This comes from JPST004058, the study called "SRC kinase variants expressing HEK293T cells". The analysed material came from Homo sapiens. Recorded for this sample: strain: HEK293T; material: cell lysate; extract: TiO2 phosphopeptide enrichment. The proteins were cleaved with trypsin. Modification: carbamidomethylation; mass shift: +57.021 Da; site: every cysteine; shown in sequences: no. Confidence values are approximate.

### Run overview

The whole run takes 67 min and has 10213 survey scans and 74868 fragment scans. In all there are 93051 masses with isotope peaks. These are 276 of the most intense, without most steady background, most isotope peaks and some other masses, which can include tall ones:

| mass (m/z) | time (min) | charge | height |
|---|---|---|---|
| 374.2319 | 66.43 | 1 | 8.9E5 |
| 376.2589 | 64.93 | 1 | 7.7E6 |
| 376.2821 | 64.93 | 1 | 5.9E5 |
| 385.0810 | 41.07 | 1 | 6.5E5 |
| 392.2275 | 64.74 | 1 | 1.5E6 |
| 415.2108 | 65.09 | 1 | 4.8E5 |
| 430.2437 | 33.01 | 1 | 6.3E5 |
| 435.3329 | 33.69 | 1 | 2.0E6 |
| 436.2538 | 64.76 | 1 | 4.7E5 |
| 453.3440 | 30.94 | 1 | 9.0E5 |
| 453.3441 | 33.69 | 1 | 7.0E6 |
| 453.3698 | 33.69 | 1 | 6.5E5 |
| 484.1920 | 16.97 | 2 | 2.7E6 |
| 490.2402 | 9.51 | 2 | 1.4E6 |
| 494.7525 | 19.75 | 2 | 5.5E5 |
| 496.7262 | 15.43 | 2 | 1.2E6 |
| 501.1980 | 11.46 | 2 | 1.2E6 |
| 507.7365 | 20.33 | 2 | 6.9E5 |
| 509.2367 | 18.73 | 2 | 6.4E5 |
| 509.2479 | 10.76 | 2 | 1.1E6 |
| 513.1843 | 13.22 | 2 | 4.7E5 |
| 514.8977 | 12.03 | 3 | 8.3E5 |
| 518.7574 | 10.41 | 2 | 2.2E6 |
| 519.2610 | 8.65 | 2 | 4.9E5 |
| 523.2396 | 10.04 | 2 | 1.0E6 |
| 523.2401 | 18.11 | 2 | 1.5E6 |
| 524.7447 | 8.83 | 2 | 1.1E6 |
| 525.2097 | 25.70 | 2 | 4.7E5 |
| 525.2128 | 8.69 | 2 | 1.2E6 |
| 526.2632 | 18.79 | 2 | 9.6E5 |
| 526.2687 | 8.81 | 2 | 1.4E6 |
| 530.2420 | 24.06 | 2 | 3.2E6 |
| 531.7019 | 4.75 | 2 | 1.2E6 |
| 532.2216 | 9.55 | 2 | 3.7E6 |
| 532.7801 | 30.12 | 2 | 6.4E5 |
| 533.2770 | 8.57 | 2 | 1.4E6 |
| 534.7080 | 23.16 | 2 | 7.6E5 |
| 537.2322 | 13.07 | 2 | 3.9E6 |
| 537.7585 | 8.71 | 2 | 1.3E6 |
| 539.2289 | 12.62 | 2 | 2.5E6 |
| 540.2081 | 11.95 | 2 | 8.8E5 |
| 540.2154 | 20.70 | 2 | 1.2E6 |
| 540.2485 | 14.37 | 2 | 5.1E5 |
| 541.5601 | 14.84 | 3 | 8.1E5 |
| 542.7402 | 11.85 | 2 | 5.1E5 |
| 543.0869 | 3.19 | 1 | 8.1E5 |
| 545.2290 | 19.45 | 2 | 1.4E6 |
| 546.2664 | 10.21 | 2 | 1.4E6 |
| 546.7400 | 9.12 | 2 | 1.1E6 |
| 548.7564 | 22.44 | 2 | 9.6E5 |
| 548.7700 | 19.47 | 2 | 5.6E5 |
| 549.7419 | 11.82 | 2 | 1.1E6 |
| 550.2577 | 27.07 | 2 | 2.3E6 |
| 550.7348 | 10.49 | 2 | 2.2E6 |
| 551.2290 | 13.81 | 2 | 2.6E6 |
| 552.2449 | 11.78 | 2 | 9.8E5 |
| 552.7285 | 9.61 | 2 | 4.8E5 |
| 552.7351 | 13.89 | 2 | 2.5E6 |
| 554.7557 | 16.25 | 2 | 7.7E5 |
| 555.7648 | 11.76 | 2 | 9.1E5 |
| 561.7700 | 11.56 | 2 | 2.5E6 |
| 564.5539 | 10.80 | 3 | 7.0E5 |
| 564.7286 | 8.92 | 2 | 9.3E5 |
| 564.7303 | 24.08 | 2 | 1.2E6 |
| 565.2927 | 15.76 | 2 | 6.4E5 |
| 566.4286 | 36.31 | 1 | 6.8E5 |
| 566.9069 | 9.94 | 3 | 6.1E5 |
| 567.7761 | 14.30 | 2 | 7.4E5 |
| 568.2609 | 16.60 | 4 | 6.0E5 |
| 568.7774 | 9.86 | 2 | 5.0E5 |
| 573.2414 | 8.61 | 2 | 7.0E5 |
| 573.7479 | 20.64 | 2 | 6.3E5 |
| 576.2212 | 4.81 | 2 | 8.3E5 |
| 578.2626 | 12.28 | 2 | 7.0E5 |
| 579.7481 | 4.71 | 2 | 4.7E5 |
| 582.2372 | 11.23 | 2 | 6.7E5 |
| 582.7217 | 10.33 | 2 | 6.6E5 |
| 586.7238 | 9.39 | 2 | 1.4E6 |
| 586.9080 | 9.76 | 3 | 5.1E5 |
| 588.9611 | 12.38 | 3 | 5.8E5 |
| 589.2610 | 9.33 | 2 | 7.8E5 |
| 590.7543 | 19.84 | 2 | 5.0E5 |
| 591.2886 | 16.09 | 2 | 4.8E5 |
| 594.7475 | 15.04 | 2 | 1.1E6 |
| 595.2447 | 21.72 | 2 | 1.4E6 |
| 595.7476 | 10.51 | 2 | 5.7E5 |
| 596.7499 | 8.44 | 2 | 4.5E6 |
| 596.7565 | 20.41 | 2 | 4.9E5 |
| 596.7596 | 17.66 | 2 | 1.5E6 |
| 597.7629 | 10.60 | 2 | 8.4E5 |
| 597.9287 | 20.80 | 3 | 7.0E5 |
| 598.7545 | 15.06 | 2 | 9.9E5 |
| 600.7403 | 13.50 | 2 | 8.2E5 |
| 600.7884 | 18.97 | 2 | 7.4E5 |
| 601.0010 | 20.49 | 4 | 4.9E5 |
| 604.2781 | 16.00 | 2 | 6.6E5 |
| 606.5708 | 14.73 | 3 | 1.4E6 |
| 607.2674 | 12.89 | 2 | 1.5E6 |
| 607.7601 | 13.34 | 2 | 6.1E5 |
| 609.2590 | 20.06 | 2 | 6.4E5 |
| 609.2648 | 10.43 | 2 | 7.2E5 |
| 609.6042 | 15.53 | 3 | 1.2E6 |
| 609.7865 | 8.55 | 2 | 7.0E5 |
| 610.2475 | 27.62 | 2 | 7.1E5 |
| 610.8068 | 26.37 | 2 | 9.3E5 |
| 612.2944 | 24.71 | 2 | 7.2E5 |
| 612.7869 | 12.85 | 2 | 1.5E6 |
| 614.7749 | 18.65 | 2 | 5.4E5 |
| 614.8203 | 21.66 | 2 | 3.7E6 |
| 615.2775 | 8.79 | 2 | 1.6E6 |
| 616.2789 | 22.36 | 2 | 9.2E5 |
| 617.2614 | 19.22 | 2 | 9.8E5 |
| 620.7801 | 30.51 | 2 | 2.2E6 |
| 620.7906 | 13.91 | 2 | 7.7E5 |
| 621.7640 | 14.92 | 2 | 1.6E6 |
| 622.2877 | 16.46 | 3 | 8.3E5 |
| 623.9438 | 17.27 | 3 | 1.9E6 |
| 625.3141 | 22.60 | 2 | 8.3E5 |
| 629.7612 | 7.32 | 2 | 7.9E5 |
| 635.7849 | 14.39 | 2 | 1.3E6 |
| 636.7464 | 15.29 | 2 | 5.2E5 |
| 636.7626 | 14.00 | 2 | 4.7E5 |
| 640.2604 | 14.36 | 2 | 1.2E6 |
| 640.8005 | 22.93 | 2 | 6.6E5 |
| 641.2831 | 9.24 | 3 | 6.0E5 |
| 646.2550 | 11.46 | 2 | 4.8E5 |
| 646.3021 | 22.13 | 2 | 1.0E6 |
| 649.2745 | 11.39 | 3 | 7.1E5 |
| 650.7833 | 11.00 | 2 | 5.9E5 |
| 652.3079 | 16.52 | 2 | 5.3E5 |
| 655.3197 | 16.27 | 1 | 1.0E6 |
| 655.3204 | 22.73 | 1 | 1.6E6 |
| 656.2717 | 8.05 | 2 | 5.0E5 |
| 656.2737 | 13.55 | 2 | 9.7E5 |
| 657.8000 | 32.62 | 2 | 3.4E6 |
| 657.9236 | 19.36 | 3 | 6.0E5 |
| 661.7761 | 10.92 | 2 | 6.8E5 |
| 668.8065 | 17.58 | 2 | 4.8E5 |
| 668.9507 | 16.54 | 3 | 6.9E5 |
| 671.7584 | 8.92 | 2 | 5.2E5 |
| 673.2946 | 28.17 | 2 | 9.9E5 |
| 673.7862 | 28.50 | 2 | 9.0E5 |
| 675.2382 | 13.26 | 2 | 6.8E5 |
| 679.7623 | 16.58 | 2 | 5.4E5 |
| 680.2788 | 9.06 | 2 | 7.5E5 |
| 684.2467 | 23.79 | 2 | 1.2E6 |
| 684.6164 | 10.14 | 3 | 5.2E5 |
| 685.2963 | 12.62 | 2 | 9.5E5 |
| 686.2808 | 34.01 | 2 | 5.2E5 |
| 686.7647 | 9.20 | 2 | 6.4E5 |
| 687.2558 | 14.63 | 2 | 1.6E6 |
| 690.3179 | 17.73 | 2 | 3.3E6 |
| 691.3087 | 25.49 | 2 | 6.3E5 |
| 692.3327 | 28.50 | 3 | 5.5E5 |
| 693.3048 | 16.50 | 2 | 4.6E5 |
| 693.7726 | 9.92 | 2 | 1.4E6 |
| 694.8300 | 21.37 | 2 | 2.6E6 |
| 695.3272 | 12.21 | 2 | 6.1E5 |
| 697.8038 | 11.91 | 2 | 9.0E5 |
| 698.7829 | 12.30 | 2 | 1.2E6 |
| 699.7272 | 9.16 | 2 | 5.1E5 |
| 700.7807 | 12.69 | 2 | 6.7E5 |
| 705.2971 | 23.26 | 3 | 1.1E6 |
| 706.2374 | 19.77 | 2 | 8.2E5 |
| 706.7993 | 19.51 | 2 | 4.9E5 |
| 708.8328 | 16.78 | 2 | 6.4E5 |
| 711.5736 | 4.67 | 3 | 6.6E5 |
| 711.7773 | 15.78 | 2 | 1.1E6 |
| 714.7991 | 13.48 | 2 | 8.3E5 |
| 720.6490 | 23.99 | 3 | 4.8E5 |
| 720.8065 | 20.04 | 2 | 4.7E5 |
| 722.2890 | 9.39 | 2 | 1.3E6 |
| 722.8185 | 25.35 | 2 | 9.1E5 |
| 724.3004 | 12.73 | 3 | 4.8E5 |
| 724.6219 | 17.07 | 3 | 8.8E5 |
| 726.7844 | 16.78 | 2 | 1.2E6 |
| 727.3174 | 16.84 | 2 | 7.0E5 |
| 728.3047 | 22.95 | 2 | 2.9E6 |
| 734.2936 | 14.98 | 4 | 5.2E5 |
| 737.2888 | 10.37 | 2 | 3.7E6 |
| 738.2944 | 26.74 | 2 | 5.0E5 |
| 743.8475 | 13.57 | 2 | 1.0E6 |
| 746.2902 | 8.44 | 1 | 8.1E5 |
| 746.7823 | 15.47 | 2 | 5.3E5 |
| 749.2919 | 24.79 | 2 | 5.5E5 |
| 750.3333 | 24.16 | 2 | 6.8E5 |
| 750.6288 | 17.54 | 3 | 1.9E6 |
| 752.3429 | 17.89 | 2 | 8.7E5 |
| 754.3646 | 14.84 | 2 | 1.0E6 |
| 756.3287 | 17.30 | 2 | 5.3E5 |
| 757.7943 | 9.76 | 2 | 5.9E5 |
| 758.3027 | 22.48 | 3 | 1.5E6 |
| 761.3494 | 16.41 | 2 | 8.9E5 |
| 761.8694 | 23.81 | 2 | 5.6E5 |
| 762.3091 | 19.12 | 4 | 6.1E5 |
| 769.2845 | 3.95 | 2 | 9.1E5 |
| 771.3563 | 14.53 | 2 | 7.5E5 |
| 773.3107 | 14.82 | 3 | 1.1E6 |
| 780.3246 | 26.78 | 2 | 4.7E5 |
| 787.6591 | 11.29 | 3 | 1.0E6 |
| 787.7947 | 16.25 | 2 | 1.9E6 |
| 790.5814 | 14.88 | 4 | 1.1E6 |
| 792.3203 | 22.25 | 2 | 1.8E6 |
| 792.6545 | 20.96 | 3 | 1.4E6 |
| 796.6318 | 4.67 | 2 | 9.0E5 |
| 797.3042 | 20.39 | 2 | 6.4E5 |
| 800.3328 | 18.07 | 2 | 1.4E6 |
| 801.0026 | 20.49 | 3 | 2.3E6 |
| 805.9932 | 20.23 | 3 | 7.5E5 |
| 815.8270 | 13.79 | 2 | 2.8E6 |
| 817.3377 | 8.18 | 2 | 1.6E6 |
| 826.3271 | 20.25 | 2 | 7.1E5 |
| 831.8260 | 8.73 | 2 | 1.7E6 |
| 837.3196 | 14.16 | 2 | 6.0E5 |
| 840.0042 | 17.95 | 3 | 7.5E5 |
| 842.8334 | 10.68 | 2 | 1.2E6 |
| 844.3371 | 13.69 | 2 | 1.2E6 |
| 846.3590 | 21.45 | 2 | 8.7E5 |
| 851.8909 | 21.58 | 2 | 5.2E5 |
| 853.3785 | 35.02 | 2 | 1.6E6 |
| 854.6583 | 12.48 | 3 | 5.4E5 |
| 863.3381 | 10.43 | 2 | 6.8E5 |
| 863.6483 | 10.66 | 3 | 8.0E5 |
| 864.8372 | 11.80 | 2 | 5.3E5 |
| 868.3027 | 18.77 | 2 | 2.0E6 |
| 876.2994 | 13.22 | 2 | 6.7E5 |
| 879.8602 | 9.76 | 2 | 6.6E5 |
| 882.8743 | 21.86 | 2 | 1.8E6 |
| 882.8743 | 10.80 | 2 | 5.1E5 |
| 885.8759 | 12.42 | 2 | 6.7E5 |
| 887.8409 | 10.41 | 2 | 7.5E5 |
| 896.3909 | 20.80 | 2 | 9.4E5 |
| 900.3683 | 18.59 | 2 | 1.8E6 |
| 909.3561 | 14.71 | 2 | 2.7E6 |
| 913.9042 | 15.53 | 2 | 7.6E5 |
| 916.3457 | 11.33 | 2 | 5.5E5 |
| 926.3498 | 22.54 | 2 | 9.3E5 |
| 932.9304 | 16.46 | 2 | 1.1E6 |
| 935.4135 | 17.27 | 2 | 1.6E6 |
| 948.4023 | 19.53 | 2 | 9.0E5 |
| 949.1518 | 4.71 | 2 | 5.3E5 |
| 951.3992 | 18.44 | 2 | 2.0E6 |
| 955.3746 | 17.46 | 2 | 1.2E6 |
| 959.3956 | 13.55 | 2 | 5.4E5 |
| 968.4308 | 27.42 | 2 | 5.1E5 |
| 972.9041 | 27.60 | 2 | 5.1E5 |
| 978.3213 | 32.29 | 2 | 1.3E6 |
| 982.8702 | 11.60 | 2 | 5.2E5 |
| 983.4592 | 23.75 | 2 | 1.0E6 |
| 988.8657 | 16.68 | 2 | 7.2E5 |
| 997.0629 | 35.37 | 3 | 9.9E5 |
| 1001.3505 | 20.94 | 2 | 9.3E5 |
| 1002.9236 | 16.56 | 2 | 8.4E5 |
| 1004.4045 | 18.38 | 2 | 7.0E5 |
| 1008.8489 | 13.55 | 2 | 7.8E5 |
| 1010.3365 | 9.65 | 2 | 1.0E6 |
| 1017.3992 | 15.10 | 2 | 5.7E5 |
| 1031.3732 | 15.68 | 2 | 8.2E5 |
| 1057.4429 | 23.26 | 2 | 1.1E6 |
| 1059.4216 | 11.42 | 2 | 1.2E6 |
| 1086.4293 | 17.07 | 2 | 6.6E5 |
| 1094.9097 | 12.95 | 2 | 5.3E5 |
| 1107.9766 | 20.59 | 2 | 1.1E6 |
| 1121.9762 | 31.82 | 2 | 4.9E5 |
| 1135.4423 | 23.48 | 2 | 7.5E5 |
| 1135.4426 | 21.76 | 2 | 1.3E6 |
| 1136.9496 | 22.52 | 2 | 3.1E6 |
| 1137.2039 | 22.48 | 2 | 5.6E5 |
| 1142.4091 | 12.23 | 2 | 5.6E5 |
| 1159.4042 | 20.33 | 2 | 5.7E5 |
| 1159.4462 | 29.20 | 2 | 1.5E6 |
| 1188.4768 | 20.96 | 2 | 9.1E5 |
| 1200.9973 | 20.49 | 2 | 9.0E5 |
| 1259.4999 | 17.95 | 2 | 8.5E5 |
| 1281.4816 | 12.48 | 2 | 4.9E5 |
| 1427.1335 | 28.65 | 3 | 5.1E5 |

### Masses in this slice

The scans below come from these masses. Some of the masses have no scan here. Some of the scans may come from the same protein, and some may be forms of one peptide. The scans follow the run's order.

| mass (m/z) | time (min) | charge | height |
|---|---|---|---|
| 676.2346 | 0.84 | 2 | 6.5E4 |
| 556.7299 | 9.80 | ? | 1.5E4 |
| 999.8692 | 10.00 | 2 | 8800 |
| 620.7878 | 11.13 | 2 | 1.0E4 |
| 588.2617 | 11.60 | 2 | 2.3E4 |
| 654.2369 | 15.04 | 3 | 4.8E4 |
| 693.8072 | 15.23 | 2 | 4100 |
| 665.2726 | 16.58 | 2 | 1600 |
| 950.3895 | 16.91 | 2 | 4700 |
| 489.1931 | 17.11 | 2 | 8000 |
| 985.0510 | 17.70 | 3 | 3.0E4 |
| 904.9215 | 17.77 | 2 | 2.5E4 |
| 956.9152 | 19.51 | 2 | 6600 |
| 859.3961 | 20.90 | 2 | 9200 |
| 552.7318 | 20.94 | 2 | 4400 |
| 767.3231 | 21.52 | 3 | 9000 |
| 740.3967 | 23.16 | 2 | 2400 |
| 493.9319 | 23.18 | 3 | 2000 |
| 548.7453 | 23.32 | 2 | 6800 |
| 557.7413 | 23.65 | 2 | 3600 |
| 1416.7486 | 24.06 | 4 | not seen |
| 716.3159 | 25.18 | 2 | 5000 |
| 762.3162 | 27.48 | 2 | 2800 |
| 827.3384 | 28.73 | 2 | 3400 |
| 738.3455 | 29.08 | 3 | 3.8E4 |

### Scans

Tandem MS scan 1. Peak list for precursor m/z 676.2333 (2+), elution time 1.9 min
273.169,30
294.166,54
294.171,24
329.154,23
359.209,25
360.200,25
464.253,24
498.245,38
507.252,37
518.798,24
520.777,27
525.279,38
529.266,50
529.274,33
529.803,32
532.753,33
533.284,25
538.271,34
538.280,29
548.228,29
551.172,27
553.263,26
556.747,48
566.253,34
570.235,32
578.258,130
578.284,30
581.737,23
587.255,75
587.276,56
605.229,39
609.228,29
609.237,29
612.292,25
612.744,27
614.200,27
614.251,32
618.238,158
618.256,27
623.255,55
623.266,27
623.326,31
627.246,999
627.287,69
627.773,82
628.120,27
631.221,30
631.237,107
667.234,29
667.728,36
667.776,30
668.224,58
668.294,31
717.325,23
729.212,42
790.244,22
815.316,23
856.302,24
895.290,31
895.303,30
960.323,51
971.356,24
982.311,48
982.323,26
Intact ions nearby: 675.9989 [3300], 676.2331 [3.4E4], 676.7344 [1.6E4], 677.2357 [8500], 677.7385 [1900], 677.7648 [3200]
Assignments: y6 at 856.30 | b3 +RGD at 329.15 | b7-H3PO4 at 815.32 | b7-H2O at 895.29 | b8-H3PO4 at 982.31 | precursor-H3PO4++ at 627.25 | precursor-H2O++ at 667.23 | precursor-NH3++ at 667.73 | precursor-NH3++ iso1 at 668.22
Candidate: RGDS[+79.9663]QECS[+79.9663]PR [0.90]
From: Chromatin assembly factor 1 subunit A (CHAF1A, Q13111)

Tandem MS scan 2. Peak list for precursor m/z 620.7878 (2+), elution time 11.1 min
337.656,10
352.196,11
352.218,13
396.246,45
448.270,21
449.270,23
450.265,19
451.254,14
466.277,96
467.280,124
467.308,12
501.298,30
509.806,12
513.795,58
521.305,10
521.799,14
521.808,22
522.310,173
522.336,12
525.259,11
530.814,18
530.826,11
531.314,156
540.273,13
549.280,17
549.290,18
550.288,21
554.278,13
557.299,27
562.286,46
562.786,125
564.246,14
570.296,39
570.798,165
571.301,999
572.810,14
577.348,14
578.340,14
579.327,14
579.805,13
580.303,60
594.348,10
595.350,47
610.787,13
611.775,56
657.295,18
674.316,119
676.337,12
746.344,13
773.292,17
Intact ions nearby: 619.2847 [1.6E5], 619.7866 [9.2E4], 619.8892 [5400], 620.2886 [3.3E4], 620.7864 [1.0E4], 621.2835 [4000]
Assignments: no assignments
Candidate: no peptide assigned

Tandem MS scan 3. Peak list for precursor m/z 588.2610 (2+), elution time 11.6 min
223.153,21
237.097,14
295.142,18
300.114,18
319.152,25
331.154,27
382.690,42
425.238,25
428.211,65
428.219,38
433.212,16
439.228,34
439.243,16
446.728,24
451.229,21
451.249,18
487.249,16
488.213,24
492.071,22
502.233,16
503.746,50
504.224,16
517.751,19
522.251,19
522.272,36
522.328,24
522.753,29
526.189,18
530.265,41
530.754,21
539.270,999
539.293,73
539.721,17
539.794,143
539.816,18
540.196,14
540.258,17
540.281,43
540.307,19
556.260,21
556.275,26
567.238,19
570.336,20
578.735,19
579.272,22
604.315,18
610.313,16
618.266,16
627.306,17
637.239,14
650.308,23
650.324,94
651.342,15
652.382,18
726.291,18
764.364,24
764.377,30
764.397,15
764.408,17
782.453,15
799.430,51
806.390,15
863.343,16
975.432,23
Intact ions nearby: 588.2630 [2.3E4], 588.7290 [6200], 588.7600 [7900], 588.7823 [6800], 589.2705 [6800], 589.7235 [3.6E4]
Assignments: y4 at 526.19 | y8 at 975.43 | y8++ at 488.21 | b4 at 451.23 | b5 +A at 522.27 | b6 +Q at 650.32 | y4-H3PO4 at 428.21 | y5-H3PO4 at 556.28 | y6-H3PO4 at 627.31 | y7-H3PO4 at 764.36 | y7-H3PO4++ at 382.69 | y8-H3PO4++ at 439.23 | y9-H3PO4++ at 503.75 | b4-H2O at 433.21 | precursor-H3PO4++ at 539.27
Candidate: AEIHAQPS[+79.9663]DK [0.99]
From: Isoform Alpha-6X1A of Integrin alpha-6 (ITGA6, P23229-2) (or a close relative)

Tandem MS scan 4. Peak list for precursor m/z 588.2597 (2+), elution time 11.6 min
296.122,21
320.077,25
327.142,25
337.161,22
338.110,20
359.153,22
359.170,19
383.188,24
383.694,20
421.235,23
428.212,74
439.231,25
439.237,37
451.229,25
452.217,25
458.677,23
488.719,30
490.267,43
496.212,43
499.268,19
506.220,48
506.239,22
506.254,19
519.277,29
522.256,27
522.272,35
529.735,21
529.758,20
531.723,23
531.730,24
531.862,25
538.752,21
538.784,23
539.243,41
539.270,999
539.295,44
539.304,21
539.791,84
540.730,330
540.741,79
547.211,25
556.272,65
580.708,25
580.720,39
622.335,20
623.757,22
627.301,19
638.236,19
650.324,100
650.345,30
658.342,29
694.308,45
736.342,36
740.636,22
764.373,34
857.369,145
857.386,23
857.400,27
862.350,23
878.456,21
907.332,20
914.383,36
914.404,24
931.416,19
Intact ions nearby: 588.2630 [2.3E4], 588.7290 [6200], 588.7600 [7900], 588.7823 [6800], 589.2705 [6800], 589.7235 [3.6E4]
Same precursor as scan 3 and at about the same time. Recurring here: that scan's b4, b5 and b6.
Assignments: y7 at 862.35 | b4 at 451.23 | b5 +A at 522.27 | b6 +Q at 650.32 | b8 +PS[+79.9663] at 914.38 | y4-H3PO4 at 428.21 | y5-H3PO4 at 556.27 | y6-H3PO4 at 627.30 | y7-H3PO4 at 764.37 | y8-H3PO4++ at 439.23 | b9-H3PO4 at 931.42 | a6 at 622.34 | precursor-H3PO4++ at 539.27 | internal HAQ at 337.16
Candidate: AEIHAQPS[+79.9663]DK [0.99]
From: Isoform Alpha-6X1A of Integrin alpha-6 (ITGA6, P23229-2) (or a close relative)

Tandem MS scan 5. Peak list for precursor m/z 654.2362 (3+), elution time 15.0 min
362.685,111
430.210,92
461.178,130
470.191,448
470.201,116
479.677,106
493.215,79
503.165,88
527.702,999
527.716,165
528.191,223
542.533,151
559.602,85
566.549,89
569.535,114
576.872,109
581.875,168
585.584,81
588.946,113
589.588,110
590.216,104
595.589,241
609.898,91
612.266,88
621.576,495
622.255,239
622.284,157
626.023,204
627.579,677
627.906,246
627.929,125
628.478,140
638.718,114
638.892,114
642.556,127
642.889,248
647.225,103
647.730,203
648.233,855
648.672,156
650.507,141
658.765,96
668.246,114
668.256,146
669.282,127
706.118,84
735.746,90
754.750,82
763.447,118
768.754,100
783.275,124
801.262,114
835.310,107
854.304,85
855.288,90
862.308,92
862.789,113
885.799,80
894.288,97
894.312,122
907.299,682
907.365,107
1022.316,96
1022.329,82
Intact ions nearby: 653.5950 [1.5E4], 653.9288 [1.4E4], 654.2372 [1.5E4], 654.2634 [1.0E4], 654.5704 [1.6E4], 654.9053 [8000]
Assignments: y4 at 668.25 | y5 +D at 783.28 | y6++ +R at 470.19 | y7++ +D at 527.70 | y11+++ at 542.53 | b7 at 907.30 | b8 +D at 1022.33 | b10++ +RD at 647.23 | b11++ +Y[+79.9663] at 768.75 | y6-H2O++ at 461.18 | y12-NH3++ at 862.31 | b10-NH3++ at 638.72 | precursor-H3PO4+++ at 621.58 | precursor-H2O+++ at 648.23
Candidate: GYDRGY[+79.9663]DDRDY[+79.9663]YSR [0.35]; GY[+79.9663]DRGYDDRDY[+79.9663]YSR [0.35]; GYDRGY[+79.9663]DDRDYY[+79.9663]SR [0.10]; GY[+79.9663]DRGYDDRDYY[+79.9663]SR [0.10]
Too few site-determining ions to place the modification firmly.
From: Transformer-2 protein homolog beta (TRA2B, P62995)

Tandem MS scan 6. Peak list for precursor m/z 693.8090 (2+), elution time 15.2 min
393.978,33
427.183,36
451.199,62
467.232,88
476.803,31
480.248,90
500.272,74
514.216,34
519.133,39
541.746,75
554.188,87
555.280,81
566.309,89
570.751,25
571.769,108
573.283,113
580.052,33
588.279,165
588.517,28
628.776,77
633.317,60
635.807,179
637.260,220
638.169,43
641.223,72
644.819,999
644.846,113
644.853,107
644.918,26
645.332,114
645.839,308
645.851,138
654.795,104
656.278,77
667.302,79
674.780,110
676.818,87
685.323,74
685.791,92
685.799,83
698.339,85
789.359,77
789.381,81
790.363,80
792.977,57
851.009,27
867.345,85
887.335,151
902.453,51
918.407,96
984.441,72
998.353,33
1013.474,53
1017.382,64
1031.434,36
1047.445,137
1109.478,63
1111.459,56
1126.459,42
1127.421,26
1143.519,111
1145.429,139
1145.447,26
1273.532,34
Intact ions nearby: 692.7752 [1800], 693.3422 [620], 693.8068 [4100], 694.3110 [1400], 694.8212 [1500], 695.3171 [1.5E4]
Assignments: y7 at 887.34 | y9 +EE at 1145.43 | y10 +K at 1273.53 | y10++ at 637.26 | b4 at 500.27 | b8 at 998.35 | b9 +L at 1111.46 | y5-H3PO4 at 573.28 | y7-H3PO4 at 789.36 | y8-H3PO4 at 918.41 | y9-H3PO4 at 1047.45 | y9-H2O at 1127.42 | y10-H3PO4++ at 588.28 | b6-H2O at 698.34 | b9-H3PO4 at 1013.47 | b10-H3PO4++ at 571.77 | precursor-H3PO4++ at 644.82
Candidate: IKEESEDS[+79.9663]LEK [0.75]; IKEES[+79.9663]EDSLEK [0.20]
Too few site-determining ions to place the modification firmly.
From: Teashirt homolog 1 (TSHZ1, Q6ZSZ6)

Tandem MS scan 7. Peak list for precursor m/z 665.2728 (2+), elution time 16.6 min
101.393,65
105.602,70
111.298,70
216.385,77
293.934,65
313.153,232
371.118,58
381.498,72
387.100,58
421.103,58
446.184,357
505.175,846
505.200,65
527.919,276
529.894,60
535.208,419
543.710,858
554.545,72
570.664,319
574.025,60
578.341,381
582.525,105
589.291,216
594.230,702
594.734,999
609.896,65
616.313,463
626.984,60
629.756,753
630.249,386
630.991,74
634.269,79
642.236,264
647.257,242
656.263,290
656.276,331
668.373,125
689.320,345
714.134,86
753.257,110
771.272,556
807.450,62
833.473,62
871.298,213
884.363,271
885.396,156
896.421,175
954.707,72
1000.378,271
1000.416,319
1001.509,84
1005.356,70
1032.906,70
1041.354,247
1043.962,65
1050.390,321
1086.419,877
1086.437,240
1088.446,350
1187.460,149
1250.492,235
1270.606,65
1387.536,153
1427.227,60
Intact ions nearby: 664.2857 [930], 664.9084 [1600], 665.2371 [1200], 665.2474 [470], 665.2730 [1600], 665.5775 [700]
Assignments: y3 +Y[+79.9663]DK at 505.18 | y4 +H at 642.24 | y5 +E at 771.27 | y6 +L at 884.36 | y8 +SD at 1086.42 | y8++ at 543.71 | y9 +T at 1187.46 | y9++ at 594.23 | y10++ +A at 629.76 | b5 at 446.18 | y5-H2O at 753.26 | y8-NH3++ at 535.21 | b4-H2O at 313.15 | b9-H2O at 1050.39 | precursor-H2O++ at 656.26 | y9++ iso1 at 594.73
Candidate: AATSDLEHY[+79.9663]DK [0.99]
From: Nucleobindin-2 (NUCB2, P80303)

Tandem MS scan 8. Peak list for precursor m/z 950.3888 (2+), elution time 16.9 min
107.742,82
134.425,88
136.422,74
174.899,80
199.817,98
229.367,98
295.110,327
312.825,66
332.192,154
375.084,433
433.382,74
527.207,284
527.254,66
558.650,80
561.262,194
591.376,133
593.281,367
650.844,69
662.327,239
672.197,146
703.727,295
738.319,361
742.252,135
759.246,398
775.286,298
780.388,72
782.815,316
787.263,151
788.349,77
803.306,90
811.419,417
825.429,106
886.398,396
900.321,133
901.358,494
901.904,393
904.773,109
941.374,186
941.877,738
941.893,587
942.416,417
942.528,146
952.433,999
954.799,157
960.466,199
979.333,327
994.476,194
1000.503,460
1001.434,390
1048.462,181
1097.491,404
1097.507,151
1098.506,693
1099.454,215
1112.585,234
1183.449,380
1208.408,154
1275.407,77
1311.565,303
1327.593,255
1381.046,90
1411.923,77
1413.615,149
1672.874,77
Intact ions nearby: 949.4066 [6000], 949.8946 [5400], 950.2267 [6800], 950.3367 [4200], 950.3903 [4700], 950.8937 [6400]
Assignments: y3 +NAK at 332.19 | y5 +DN at 561.26 | y8 +SHT at 886.40 | y10 +PN at 1097.49 | b2 +MY at 295.11 | b7 at 900.32 | precursor-H2O++ at 941.37 | precursor-NH3++ at 941.88
Candidate: MYLS[+79.9663]NNPNSHTDNNAK [0.85]
From: Transcription factor AP-2-alpha (TFAP2A, P05549)

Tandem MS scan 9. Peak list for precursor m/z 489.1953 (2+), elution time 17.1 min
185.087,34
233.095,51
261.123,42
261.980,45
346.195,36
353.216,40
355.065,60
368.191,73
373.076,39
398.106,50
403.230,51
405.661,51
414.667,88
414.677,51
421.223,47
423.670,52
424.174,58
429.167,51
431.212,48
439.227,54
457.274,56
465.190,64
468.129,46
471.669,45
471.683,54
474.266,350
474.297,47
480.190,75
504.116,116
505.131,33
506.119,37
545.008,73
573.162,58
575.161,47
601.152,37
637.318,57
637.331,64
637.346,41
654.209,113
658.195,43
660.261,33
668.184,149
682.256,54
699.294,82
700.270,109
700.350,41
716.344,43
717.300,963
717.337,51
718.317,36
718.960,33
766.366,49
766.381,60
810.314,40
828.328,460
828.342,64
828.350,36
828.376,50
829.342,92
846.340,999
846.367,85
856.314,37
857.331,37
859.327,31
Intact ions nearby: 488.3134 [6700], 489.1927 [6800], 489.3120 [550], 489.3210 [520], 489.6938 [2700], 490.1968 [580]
Assignments: y3 +EVR at 403.23 | y4 +A at 474.27 | y5 +Y[+79.9663] at 717.30 | y6 +E at 846.34 | y6++ at 423.67 | b3 +MEY[+79.9663] at 504.12 | b4 +A at 575.16 | y5-H2O at 699.29 | y5-NH3 at 700.27 | y6-H2O at 828.33 | y6-H2O++ at 414.67 | a2 at 233.10 | precursor-H2O++ at 480.19 | internal EY[+79.9663]AE at 573.16
Candidate: MEY[+79.9663]AEVR [0.98]
From: Geranylgeranyl transferase type-2 subunit alpha (RABGGTA, Q92696)

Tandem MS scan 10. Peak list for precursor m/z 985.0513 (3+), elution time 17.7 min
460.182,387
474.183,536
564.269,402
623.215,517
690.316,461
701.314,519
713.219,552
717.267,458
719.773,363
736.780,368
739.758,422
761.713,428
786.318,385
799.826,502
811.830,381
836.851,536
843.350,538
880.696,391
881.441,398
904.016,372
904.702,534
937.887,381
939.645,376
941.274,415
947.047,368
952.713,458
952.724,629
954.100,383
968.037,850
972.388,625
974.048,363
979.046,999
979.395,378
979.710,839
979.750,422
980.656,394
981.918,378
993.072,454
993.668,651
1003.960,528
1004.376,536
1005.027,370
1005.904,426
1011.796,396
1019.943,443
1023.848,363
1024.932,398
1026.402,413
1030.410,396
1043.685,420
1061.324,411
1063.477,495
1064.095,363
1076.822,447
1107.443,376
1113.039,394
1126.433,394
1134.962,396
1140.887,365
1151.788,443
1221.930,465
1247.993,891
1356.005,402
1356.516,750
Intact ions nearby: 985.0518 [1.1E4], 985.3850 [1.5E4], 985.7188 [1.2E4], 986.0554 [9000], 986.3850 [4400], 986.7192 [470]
Assignments: y7 at 843.35 | y24+++ at 904.02 | b6 at 717.27 | b18++ at 972.39 | precursor-H2O+++ at 979.05
Candidate: DQSEQETSDADQHVTSNAS[+79.9663]DSESSYR [0.30]; DQSEQETSDADQHVTS[+79.9663]NASDSESSYR [0.15]; DQSEQETSDADQHVT[+79.9663]SNASDSESSYR [0.05]
Too few site-determining ions to place the modification firmly.
From: Isoform 2 of Disks large homolog 1 (DLG1, Q12959-2), if the peptide is right

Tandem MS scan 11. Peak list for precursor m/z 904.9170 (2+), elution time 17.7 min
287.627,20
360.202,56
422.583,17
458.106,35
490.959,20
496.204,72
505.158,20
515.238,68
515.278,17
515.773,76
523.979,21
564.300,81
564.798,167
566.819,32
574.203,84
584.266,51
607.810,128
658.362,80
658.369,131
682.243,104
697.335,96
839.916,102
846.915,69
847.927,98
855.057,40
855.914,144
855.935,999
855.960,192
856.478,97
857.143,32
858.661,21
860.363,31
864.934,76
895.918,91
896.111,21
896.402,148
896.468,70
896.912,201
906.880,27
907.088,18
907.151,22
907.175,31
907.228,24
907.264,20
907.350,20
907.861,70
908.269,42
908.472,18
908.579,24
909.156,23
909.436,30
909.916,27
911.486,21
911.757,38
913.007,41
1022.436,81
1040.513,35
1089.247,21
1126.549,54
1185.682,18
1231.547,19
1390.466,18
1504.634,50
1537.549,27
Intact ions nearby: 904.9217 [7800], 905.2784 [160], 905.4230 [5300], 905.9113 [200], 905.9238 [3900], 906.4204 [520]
Assignments: y3 +GQR at 360.20 | y6 +AIN at 658.36 | y9++ +SRE at 515.77 | y10++ +P at 564.30 | b5 at 515.24 | b6 +S[+79.9663] at 682.24 | b9 +PSR at 1022.44 | b6-H3PO4 at 584.27 | precursor-H3PO4++ at 855.94 | precursor-H2O++ at 895.92 | precursor-NH3++ at 896.40 | precursor-NH3++ iso1 at 896.91
Candidate: LNSEAS[+79.9663]PSREAINGQR [0.70]; LNS[+79.9663]EASPSREAINGQR [0.20]
Too few site-determining ions to place the modification firmly.
From: Chromatin assembly factor 1 subunit A (CHAF1A, Q13111)

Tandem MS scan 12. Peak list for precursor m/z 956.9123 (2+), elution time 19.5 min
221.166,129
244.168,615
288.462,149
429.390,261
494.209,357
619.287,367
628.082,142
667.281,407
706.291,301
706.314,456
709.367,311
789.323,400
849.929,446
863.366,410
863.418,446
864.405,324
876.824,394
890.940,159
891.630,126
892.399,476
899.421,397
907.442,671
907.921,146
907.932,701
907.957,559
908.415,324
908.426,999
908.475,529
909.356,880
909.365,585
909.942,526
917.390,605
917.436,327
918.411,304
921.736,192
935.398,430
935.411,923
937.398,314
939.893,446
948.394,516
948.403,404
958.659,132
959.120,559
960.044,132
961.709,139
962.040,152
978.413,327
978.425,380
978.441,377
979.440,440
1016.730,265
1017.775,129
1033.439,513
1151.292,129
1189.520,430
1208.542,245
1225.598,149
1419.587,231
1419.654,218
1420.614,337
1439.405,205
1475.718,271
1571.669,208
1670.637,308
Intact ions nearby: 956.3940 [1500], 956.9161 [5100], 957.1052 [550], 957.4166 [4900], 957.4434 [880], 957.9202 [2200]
Assignments: y2 +PK at 244.17 | y9 at 978.43 | y13 at 1419.59 | b4 at 494.21 | b6 +PD at 706.29 | b8 +TQ at 935.40 | y8-H2O at 863.37 | y11-H2O at 1189.52 | b7-H3PO4 at 709.37 | b7-H2O at 789.32 | b8-H2O at 917.39 | b15-H3PO4 at 1571.67 | precursor-H3PO4++ at 907.92 | precursor-NH3++ at 948.40
Candidate: RGS[+79.9663]LPDTQPSQGPST[+79.9663]PK [0.65]; RGS[+79.9663]LPDTQPSQGPS[+79.9663]TPK [0.15]; RGS[+79.9663]LPDTQPS[+79.9663]QGPSTPK [0.10]
Too few site-determining ions to place the modification firmly.
From: Kinesin-like protein KIF18B (KIF18B, Q86Y91)

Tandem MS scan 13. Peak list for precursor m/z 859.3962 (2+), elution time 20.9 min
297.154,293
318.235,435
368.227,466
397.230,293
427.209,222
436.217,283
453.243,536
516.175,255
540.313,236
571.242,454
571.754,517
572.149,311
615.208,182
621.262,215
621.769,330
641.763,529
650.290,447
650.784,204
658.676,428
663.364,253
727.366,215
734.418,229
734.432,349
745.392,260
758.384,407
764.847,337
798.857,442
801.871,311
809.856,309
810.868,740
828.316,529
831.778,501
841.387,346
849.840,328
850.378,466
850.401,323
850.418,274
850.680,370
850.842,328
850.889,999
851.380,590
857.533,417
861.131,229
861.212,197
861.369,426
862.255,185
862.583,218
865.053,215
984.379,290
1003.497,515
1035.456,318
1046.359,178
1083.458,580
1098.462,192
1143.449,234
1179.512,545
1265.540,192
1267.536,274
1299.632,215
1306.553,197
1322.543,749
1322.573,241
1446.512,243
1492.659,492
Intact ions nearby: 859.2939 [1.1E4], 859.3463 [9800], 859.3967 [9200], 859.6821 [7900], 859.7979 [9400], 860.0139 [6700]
Assignments: y7 at 663.36 | y12 at 1265.54 | y13 +G at 1322.57 | y15 +AV at 1492.66 | y16++ +Q at 810.87 | b3 +PQA at 297.15 | b5 +VG at 453.24 | b9 at 984.38 | y16-H2O++ at 801.87 | b5-NH3 at 436.22 | precursor-H2O++ at 850.38 | precursor-NH3++ at 850.89
Candidate: PQAVGSSNY[+79.9663]ASTSAGLK [0.70]
From: BRISC complex subunit Abraxas 2 (ABRAXAS2, Q15018), if the peptide is right

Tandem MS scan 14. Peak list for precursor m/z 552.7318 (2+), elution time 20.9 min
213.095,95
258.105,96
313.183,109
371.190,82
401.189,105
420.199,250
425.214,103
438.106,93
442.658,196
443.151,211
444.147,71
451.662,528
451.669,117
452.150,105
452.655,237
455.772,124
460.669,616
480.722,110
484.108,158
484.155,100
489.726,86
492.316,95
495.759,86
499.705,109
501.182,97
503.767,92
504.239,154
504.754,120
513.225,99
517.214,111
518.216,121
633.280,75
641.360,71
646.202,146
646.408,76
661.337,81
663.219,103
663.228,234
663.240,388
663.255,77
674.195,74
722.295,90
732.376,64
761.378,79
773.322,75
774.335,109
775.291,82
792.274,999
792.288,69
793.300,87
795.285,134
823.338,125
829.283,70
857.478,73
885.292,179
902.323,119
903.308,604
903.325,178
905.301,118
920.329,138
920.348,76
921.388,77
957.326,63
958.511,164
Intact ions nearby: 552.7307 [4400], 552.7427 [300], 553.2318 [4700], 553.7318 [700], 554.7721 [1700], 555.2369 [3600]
Assignments: y3 +MNR at 420.20 | y4 +Y[+79.9663] at 663.23 | y5 +E at 792.27 | y6 +Q at 920.33 | y6++ at 460.67 | y7++ +L at 517.21 | b3 +ALQ at 313.18 | y4-NH3 at 646.20 | y6-H2O at 902.32 | y6-NH3 at 903.31 | y6-H2O++ at 451.66 | y6-NH3++ at 452.15 | internal QE at 258.11 | internal LQE at 371.19
Candidate: ALQEY[+79.9663]MNR [0.99]
From: Centrosomal protein CCDC61 (CCDC61, Q9Y6R9)

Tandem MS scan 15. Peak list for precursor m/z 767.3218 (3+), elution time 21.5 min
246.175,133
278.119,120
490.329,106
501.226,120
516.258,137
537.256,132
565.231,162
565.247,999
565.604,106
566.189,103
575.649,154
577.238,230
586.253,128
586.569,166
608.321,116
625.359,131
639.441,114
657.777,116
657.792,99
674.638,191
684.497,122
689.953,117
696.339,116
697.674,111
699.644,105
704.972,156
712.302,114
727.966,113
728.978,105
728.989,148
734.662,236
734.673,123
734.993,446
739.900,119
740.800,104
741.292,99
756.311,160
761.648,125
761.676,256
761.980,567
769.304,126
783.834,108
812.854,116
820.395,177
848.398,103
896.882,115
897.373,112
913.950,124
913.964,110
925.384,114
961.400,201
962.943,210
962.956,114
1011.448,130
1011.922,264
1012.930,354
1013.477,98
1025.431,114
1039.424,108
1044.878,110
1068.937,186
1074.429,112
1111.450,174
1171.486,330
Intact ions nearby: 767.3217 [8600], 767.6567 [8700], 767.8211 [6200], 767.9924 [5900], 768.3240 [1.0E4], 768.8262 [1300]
Assignments: y6 at 608.32 | y10++ at 565.25 | y16++ at 896.88 | y17++ +E at 961.40 | y18++ +T at 1011.92 | y19++ +N at 1068.94 | b5 at 565.23 | b7 +RV at 820.40 | b10 +S[+79.9663]PS at 1171.49 | b10++ at 586.25 | y8-NH3 at 848.40 | y10-H2O at 1111.45 | y10-H3PO4++ at 516.26 | y18-H3PO4++ at 962.94 | b10-H3PO4++ at 537.26 | b10-H2O++ at 577.24 | precursor-H3PO4+++ at 734.66 | precursor-NH3+++ at 761.65 | precursor-H3PO4+++ iso1 at 734.99
Candidate: YNTEGRVS[+79.9663]PSPS[+79.9663]QESLSSSK [0.70]; YNTEGRVSPS[+79.9663]PS[+79.9663]QESLSSSK [0.10]; YNTEGRVS[+79.9663]PSPSQES[+79.9663]LSSSK [0.05]
Too few site-determining ions to place the modification firmly.
From: WD repeat-containing protein 44 (WDR44, Q5JSH3)

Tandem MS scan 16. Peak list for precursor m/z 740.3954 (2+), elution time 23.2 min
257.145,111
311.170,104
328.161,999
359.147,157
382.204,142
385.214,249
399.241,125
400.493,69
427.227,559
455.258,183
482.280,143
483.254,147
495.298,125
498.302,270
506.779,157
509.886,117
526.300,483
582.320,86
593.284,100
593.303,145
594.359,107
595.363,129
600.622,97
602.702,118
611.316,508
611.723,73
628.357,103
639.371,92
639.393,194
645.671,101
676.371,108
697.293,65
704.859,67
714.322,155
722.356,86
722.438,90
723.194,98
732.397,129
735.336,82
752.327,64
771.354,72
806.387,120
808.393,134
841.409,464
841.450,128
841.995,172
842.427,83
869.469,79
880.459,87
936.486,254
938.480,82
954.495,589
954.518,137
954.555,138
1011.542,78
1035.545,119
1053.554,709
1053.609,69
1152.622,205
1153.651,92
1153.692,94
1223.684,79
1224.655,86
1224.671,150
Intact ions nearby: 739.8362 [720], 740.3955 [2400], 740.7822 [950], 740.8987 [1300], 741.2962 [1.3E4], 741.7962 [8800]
Assignments: y3 +HTK at 385.21 | y5 +PE at 611.32 | y7 +TE at 841.41 | y8 +I at 954.50 | y9 +V at 1053.55 | y10 +V at 1152.62 | y11 +A at 1223.68 | y13++ +GA at 676.37 | b5 at 328.16 | b6 +V at 427.23 | b7 +V at 526.30 | b8 +I at 639.39 | b10 +TE at 869.47 | y5-H2O at 593.30 | y6-H2O at 722.36 | y8-H2O at 936.49 | y9-H2O at 1035.55 | a7 at 498.30
Candidate: AGGAAVVITEPEHTK [0.99]
From: Protein RCC2 (RCC2, Q9P258)

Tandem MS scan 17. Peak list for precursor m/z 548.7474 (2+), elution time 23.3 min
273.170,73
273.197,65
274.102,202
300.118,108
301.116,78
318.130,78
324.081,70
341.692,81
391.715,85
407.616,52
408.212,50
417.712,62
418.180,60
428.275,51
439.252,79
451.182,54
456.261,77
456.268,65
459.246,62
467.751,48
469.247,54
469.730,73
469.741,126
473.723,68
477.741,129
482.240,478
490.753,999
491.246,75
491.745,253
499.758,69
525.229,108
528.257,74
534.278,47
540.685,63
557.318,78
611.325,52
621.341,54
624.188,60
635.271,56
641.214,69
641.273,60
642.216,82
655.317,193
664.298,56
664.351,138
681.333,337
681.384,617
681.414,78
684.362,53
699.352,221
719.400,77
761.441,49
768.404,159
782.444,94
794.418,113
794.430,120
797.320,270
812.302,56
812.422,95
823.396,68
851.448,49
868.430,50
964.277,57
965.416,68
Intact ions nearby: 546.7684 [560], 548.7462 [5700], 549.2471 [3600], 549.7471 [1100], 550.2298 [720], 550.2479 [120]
Assignments: y5 at 641.21 | y6 +R at 797.32 | b3 +WIR at 456.27 | b5 +PQ at 681.38 | b6 +T at 782.44 | b6++ at 391.72 | y3-H3PO4 at 318.13 | y5-NH3 at 624.19 | y6-H3PO4 at 699.35 | y7-H3PO4 at 812.42 | b3-NH3 at 439.25 | b5-NH3 at 664.35 | b7-H3PO4 at 851.45 | a3 at 428.28 | precursor-H3PO4++ at 499.76
Candidate: WIRPQTS[+79.9663]E [0.90]; WIRPQT[+79.9663]SE [0.10]
Too few site-determining ions to place the modification firmly.
From: Zinc finger CCCH domain-containing protein 14 (ZC3H14, Q6PJT7)

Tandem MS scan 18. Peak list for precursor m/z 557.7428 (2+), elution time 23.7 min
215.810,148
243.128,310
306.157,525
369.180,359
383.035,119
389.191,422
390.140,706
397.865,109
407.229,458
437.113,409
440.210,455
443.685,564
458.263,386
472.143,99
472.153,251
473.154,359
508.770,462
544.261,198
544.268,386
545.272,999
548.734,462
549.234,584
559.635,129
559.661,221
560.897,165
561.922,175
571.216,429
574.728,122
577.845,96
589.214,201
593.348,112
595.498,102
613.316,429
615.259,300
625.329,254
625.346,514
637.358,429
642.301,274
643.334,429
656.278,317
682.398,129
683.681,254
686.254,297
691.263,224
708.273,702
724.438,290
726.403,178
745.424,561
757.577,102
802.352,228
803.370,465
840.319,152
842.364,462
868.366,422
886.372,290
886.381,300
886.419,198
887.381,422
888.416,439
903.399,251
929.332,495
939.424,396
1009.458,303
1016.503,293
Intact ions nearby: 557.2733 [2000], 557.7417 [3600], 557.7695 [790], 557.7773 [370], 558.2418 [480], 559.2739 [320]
Assignments: y2 +MR at 306.16 | y4 +HT at 544.27 | y5 +V at 643.33 | y6 +Y[+79.9663] at 886.37 | y6++ at 443.69 | b3 +DLY[+79.9663] at 472.14 | b4 +V at 571.22 | b5 +H at 708.27 | y3-H2O at 389.19 | y5-H2O at 625.33 | y6-H2O at 868.37 | precursor-H2O++ at 548.73 | precursor-NH3++ at 549.23
Candidate: DLY[+79.9663]VHTMR [0.99]
From: Integrator complex subunit 8 (INTS8, Q75QN2)

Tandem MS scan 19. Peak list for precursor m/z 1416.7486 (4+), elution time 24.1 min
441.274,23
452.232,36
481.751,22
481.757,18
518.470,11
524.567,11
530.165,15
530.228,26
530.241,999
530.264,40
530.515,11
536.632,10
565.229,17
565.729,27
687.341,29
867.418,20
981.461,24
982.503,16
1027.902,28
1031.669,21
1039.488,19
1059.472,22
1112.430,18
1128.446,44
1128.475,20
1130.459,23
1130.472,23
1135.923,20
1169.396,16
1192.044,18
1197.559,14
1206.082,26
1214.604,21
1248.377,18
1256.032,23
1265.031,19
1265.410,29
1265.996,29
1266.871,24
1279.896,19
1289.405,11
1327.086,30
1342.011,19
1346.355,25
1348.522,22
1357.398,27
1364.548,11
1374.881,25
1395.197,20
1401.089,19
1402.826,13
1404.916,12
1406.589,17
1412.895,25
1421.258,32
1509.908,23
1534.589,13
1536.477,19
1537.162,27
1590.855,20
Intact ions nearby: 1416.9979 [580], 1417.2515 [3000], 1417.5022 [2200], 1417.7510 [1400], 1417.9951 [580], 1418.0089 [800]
Assignments: no assignments
Candidate: not identified

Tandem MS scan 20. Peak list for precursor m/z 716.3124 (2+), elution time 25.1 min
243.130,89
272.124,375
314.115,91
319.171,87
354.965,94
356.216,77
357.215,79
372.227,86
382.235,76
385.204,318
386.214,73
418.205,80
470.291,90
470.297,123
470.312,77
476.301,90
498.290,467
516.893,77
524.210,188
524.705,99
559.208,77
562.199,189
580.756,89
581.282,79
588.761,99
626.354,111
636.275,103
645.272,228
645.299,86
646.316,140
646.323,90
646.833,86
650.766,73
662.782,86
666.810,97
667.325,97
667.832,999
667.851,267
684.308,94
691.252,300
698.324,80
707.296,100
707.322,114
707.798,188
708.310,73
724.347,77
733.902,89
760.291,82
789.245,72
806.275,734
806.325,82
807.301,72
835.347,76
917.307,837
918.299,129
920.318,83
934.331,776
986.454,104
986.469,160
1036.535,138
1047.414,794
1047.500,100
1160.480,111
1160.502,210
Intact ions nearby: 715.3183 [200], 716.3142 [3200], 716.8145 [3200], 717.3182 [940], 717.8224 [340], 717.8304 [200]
Assignments: y3 +SGR at 319.17 | y4 +Y[+79.9663] at 562.20 | y5 +E at 691.25 | y6 +D at 806.28 | y7 +Q at 934.33 | y8 +L at 1047.41 | y8++ at 524.21 | y9 +L at 1160.50 | y9++ at 580.76 | y10++ +E at 645.27 | b3 +AAE at 272.12 | b4 +L at 385.20 | b5 +L at 498.29 | b6 +Q at 626.35 | y6-NH3 at 789.25 | y7-NH3 at 917.31 | y10-H2O++ at 636.28 | b7-NH3 at 724.35 | a4 at 357.22 | a5 at 470.30 | precursor-H3PO4++ at 667.33 | precursor-H2O++ at 707.30 | precursor-NH3++ at 707.80 | internal ELL at 356.22
Candidate: AAELLQDEY[+79.9663]SGR [0.99]
From: Protein misato homolog 1 (MSTO1, Q9BUK6)

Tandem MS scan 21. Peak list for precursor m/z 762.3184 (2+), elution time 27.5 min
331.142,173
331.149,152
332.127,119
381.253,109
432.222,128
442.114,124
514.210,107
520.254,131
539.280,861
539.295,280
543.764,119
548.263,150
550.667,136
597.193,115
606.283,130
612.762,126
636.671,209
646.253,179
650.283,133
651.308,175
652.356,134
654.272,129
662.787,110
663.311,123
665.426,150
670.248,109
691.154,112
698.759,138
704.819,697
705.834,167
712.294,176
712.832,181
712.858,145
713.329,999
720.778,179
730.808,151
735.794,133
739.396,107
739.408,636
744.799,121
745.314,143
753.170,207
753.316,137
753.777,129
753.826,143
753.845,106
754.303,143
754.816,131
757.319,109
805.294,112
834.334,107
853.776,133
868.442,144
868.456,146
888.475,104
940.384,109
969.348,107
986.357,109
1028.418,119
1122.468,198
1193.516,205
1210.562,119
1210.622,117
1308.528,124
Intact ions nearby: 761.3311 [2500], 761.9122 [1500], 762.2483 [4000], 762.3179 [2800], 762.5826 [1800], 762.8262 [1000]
Assignments: y5 at 539.28 | y6 +I at 652.36 | y7 +S at 739.40 | y8 +E at 868.44 | y10 +S[+79.9663]S at 1122.47 | y11 +A at 1193.52 | y12 +D at 1308.53 | y11-H3PO4++ at 548.26 | y12-H3PO4 at 1210.56 | y12-NH3++ at 646.25 | precursor-H3PO4++ at 713.33 | precursor-H2O++ at 753.32
Candidate: TNDAS[+79.9663]SESIASFSK [0.60]; TNDASS[+79.9663]ESIASFSK [0.35]
Too few site-determining ions to place the modification firmly.
From: STE20-related kinase adapter protein alpha (STRADA, Q7RTN6)

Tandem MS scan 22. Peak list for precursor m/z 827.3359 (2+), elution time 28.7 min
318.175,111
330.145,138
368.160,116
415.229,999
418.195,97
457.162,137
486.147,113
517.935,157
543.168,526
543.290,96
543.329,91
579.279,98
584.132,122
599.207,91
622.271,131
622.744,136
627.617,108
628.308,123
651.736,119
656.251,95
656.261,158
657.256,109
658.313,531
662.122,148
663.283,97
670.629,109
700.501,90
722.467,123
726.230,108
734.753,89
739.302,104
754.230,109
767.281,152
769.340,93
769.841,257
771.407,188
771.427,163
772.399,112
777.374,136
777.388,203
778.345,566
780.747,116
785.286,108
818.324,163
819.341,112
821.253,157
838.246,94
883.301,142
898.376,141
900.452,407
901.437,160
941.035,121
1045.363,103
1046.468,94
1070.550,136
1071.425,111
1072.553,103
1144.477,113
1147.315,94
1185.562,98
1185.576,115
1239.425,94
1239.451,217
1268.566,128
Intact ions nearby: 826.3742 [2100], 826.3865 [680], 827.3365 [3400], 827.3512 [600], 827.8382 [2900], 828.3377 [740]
Assignments: y4 at 318.18 | y5 +P at 415.23 | y7 +GA at 543.29 | y8 +D at 658.31 | y9 +L at 771.41 | y10 +E at 900.45 | y12 +GL at 1070.55 | y13 +D at 1185.58 | b5 at 584.13 | b7 +GL at 754.23 | b12 at 1239.45 | b5-H3PO4 at 486.15 | b6-H3PO4 at 543.17 | b7-H3PO4 at 656.25 | b8-H3PO4 at 785.29 | b9-H3PO4 at 898.38 | precursor-H3PO4++ at 778.35 | precursor-H2O++ at 818.32
Candidate: S[+79.9663]GDEDGLELDGAPGGGK [0.99]
From: Protein RCC2 (RCC2, Q9P258)

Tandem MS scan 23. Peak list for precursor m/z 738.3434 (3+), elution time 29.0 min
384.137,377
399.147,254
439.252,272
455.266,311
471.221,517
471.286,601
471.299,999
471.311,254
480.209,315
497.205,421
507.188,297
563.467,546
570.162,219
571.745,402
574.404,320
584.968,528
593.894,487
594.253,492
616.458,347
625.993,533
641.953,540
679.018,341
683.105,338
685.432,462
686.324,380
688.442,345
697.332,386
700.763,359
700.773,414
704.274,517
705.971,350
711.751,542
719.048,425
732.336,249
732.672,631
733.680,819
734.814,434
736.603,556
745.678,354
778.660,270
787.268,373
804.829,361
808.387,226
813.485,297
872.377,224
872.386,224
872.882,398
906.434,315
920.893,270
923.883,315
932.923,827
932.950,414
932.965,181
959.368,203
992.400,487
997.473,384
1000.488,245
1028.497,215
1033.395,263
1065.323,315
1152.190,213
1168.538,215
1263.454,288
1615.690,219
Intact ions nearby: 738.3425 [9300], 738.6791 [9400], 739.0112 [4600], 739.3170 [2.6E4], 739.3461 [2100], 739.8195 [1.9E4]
Assignments: y4 at 471.30 | y6 +TI at 685.43 | y7 +Q at 813.49 | y16++ at 932.92 | b9++ at 471.22 | b12++ +SEY[+79.9663] at 700.77 | y9-NH3 at 1168.54 | precursor-H2O+++ at 732.34 | precursor-NH3+++ at 732.67
Candidate: GYKPPDEGPSEY[+79.9663]QTIPLNK [0.70]; GY[+79.9663]KPPDEGPSEYQTIPLNK [0.10]; GYKPPDEGPS[+79.9663]EYQTIPLNK [0.10]
Too few site-determining ions to place the modification firmly.
From: COP9 signalosome complex subunit 5 (COPS5, Q92905)

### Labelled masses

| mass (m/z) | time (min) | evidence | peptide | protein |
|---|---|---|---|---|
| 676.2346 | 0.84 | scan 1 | RGDS[+79.9663]QECS[+79.9663]PR | CHAF1A |
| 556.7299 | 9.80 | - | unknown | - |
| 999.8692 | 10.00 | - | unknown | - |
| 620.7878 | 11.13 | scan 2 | unknown | - |
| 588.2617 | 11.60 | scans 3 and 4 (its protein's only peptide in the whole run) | AEIHAQPS[+79.9663]DK | ITGA6 (or a close relative) (rests on one peptide) |
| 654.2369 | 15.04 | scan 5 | GYDRGY[+79.9663]DDRDY[+79.9663]YSR (site uncertain) | TRA2B |
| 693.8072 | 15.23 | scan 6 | IKEESEDS[+79.9663]LEK (site uncertain) | TSHZ1 |
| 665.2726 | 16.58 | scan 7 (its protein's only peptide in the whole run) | AATSDLEHY[+79.9663]DK | NUCB2 (rests on one peptide) |
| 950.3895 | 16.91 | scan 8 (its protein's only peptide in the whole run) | MYLS[+79.9663]NNPNSHTDNNAK | TFAP2A (rests on one peptide) |
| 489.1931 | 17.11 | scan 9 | MEY[+79.9663]AEVR | RABGGTA |
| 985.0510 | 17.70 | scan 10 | DQSEQETSDADQHVTSNAS[+79.9663]DSESSYR (only a guess) | DLG1, if the peptide is right |
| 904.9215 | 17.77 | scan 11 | LNSEAS[+79.9663]PSREAINGQR (site uncertain) | CHAF1A |
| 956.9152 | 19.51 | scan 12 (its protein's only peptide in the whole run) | RGS[+79.9663]LPDTQPSQGPST[+79.9663]PK (site uncertain) | KIF18B (rests on one peptide) |
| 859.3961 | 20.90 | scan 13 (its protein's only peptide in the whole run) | PQAVGSSNY[+79.9663]ASTSAGLK (uncertain) | ABRAXAS2, if the peptide is right (rests on one peptide) |
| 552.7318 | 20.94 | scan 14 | ALQEY[+79.9663]MNR | CCDC61 |
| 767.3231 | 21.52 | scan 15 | YNTEGRVS[+79.9663]PSPS[+79.9663]QESLSSSK (site uncertain) | WDR44 |
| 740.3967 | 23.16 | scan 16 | AGGAAVVITEPEHTK | RCC2 |
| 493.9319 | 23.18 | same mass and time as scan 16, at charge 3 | AGGAAVVITEPEHTK | RCC2 |
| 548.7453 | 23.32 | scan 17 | WIRPQTS[+79.9663]E (site uncertain) | ZC3H14 |
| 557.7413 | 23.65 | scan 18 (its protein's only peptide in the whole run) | DLY[+79.9663]VHTMR | INTS8 (rests on one peptide) |
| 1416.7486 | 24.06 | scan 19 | unknown | - |
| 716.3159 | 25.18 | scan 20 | AAELLQDEY[+79.9663]SGR | MSTO1 |
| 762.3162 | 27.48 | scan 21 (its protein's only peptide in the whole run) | TNDAS[+79.9663]SESIASFSK (site uncertain) | STRADA (rests on one peptide) |
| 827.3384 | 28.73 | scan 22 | S[+79.9663]GDEDGLELDGAPGGGK | RCC2 |
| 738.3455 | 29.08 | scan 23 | GYKPPDEGPSEY[+79.9663]QTIPLNK (site uncertain) | COPS5 |

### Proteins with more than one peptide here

- Scans 1 and 11: 2 peptides of Chromatin assembly factor 1 subunit A (CHAF1A, Q13111). These scans cover residues 136-151 and 196-205 of its 956 residues.
- Scans 16 and 22: 2 peptides of Protein RCC2 (RCC2, Q9P258). These scans cover residues 51-67 and 78-92 of its 522 residues.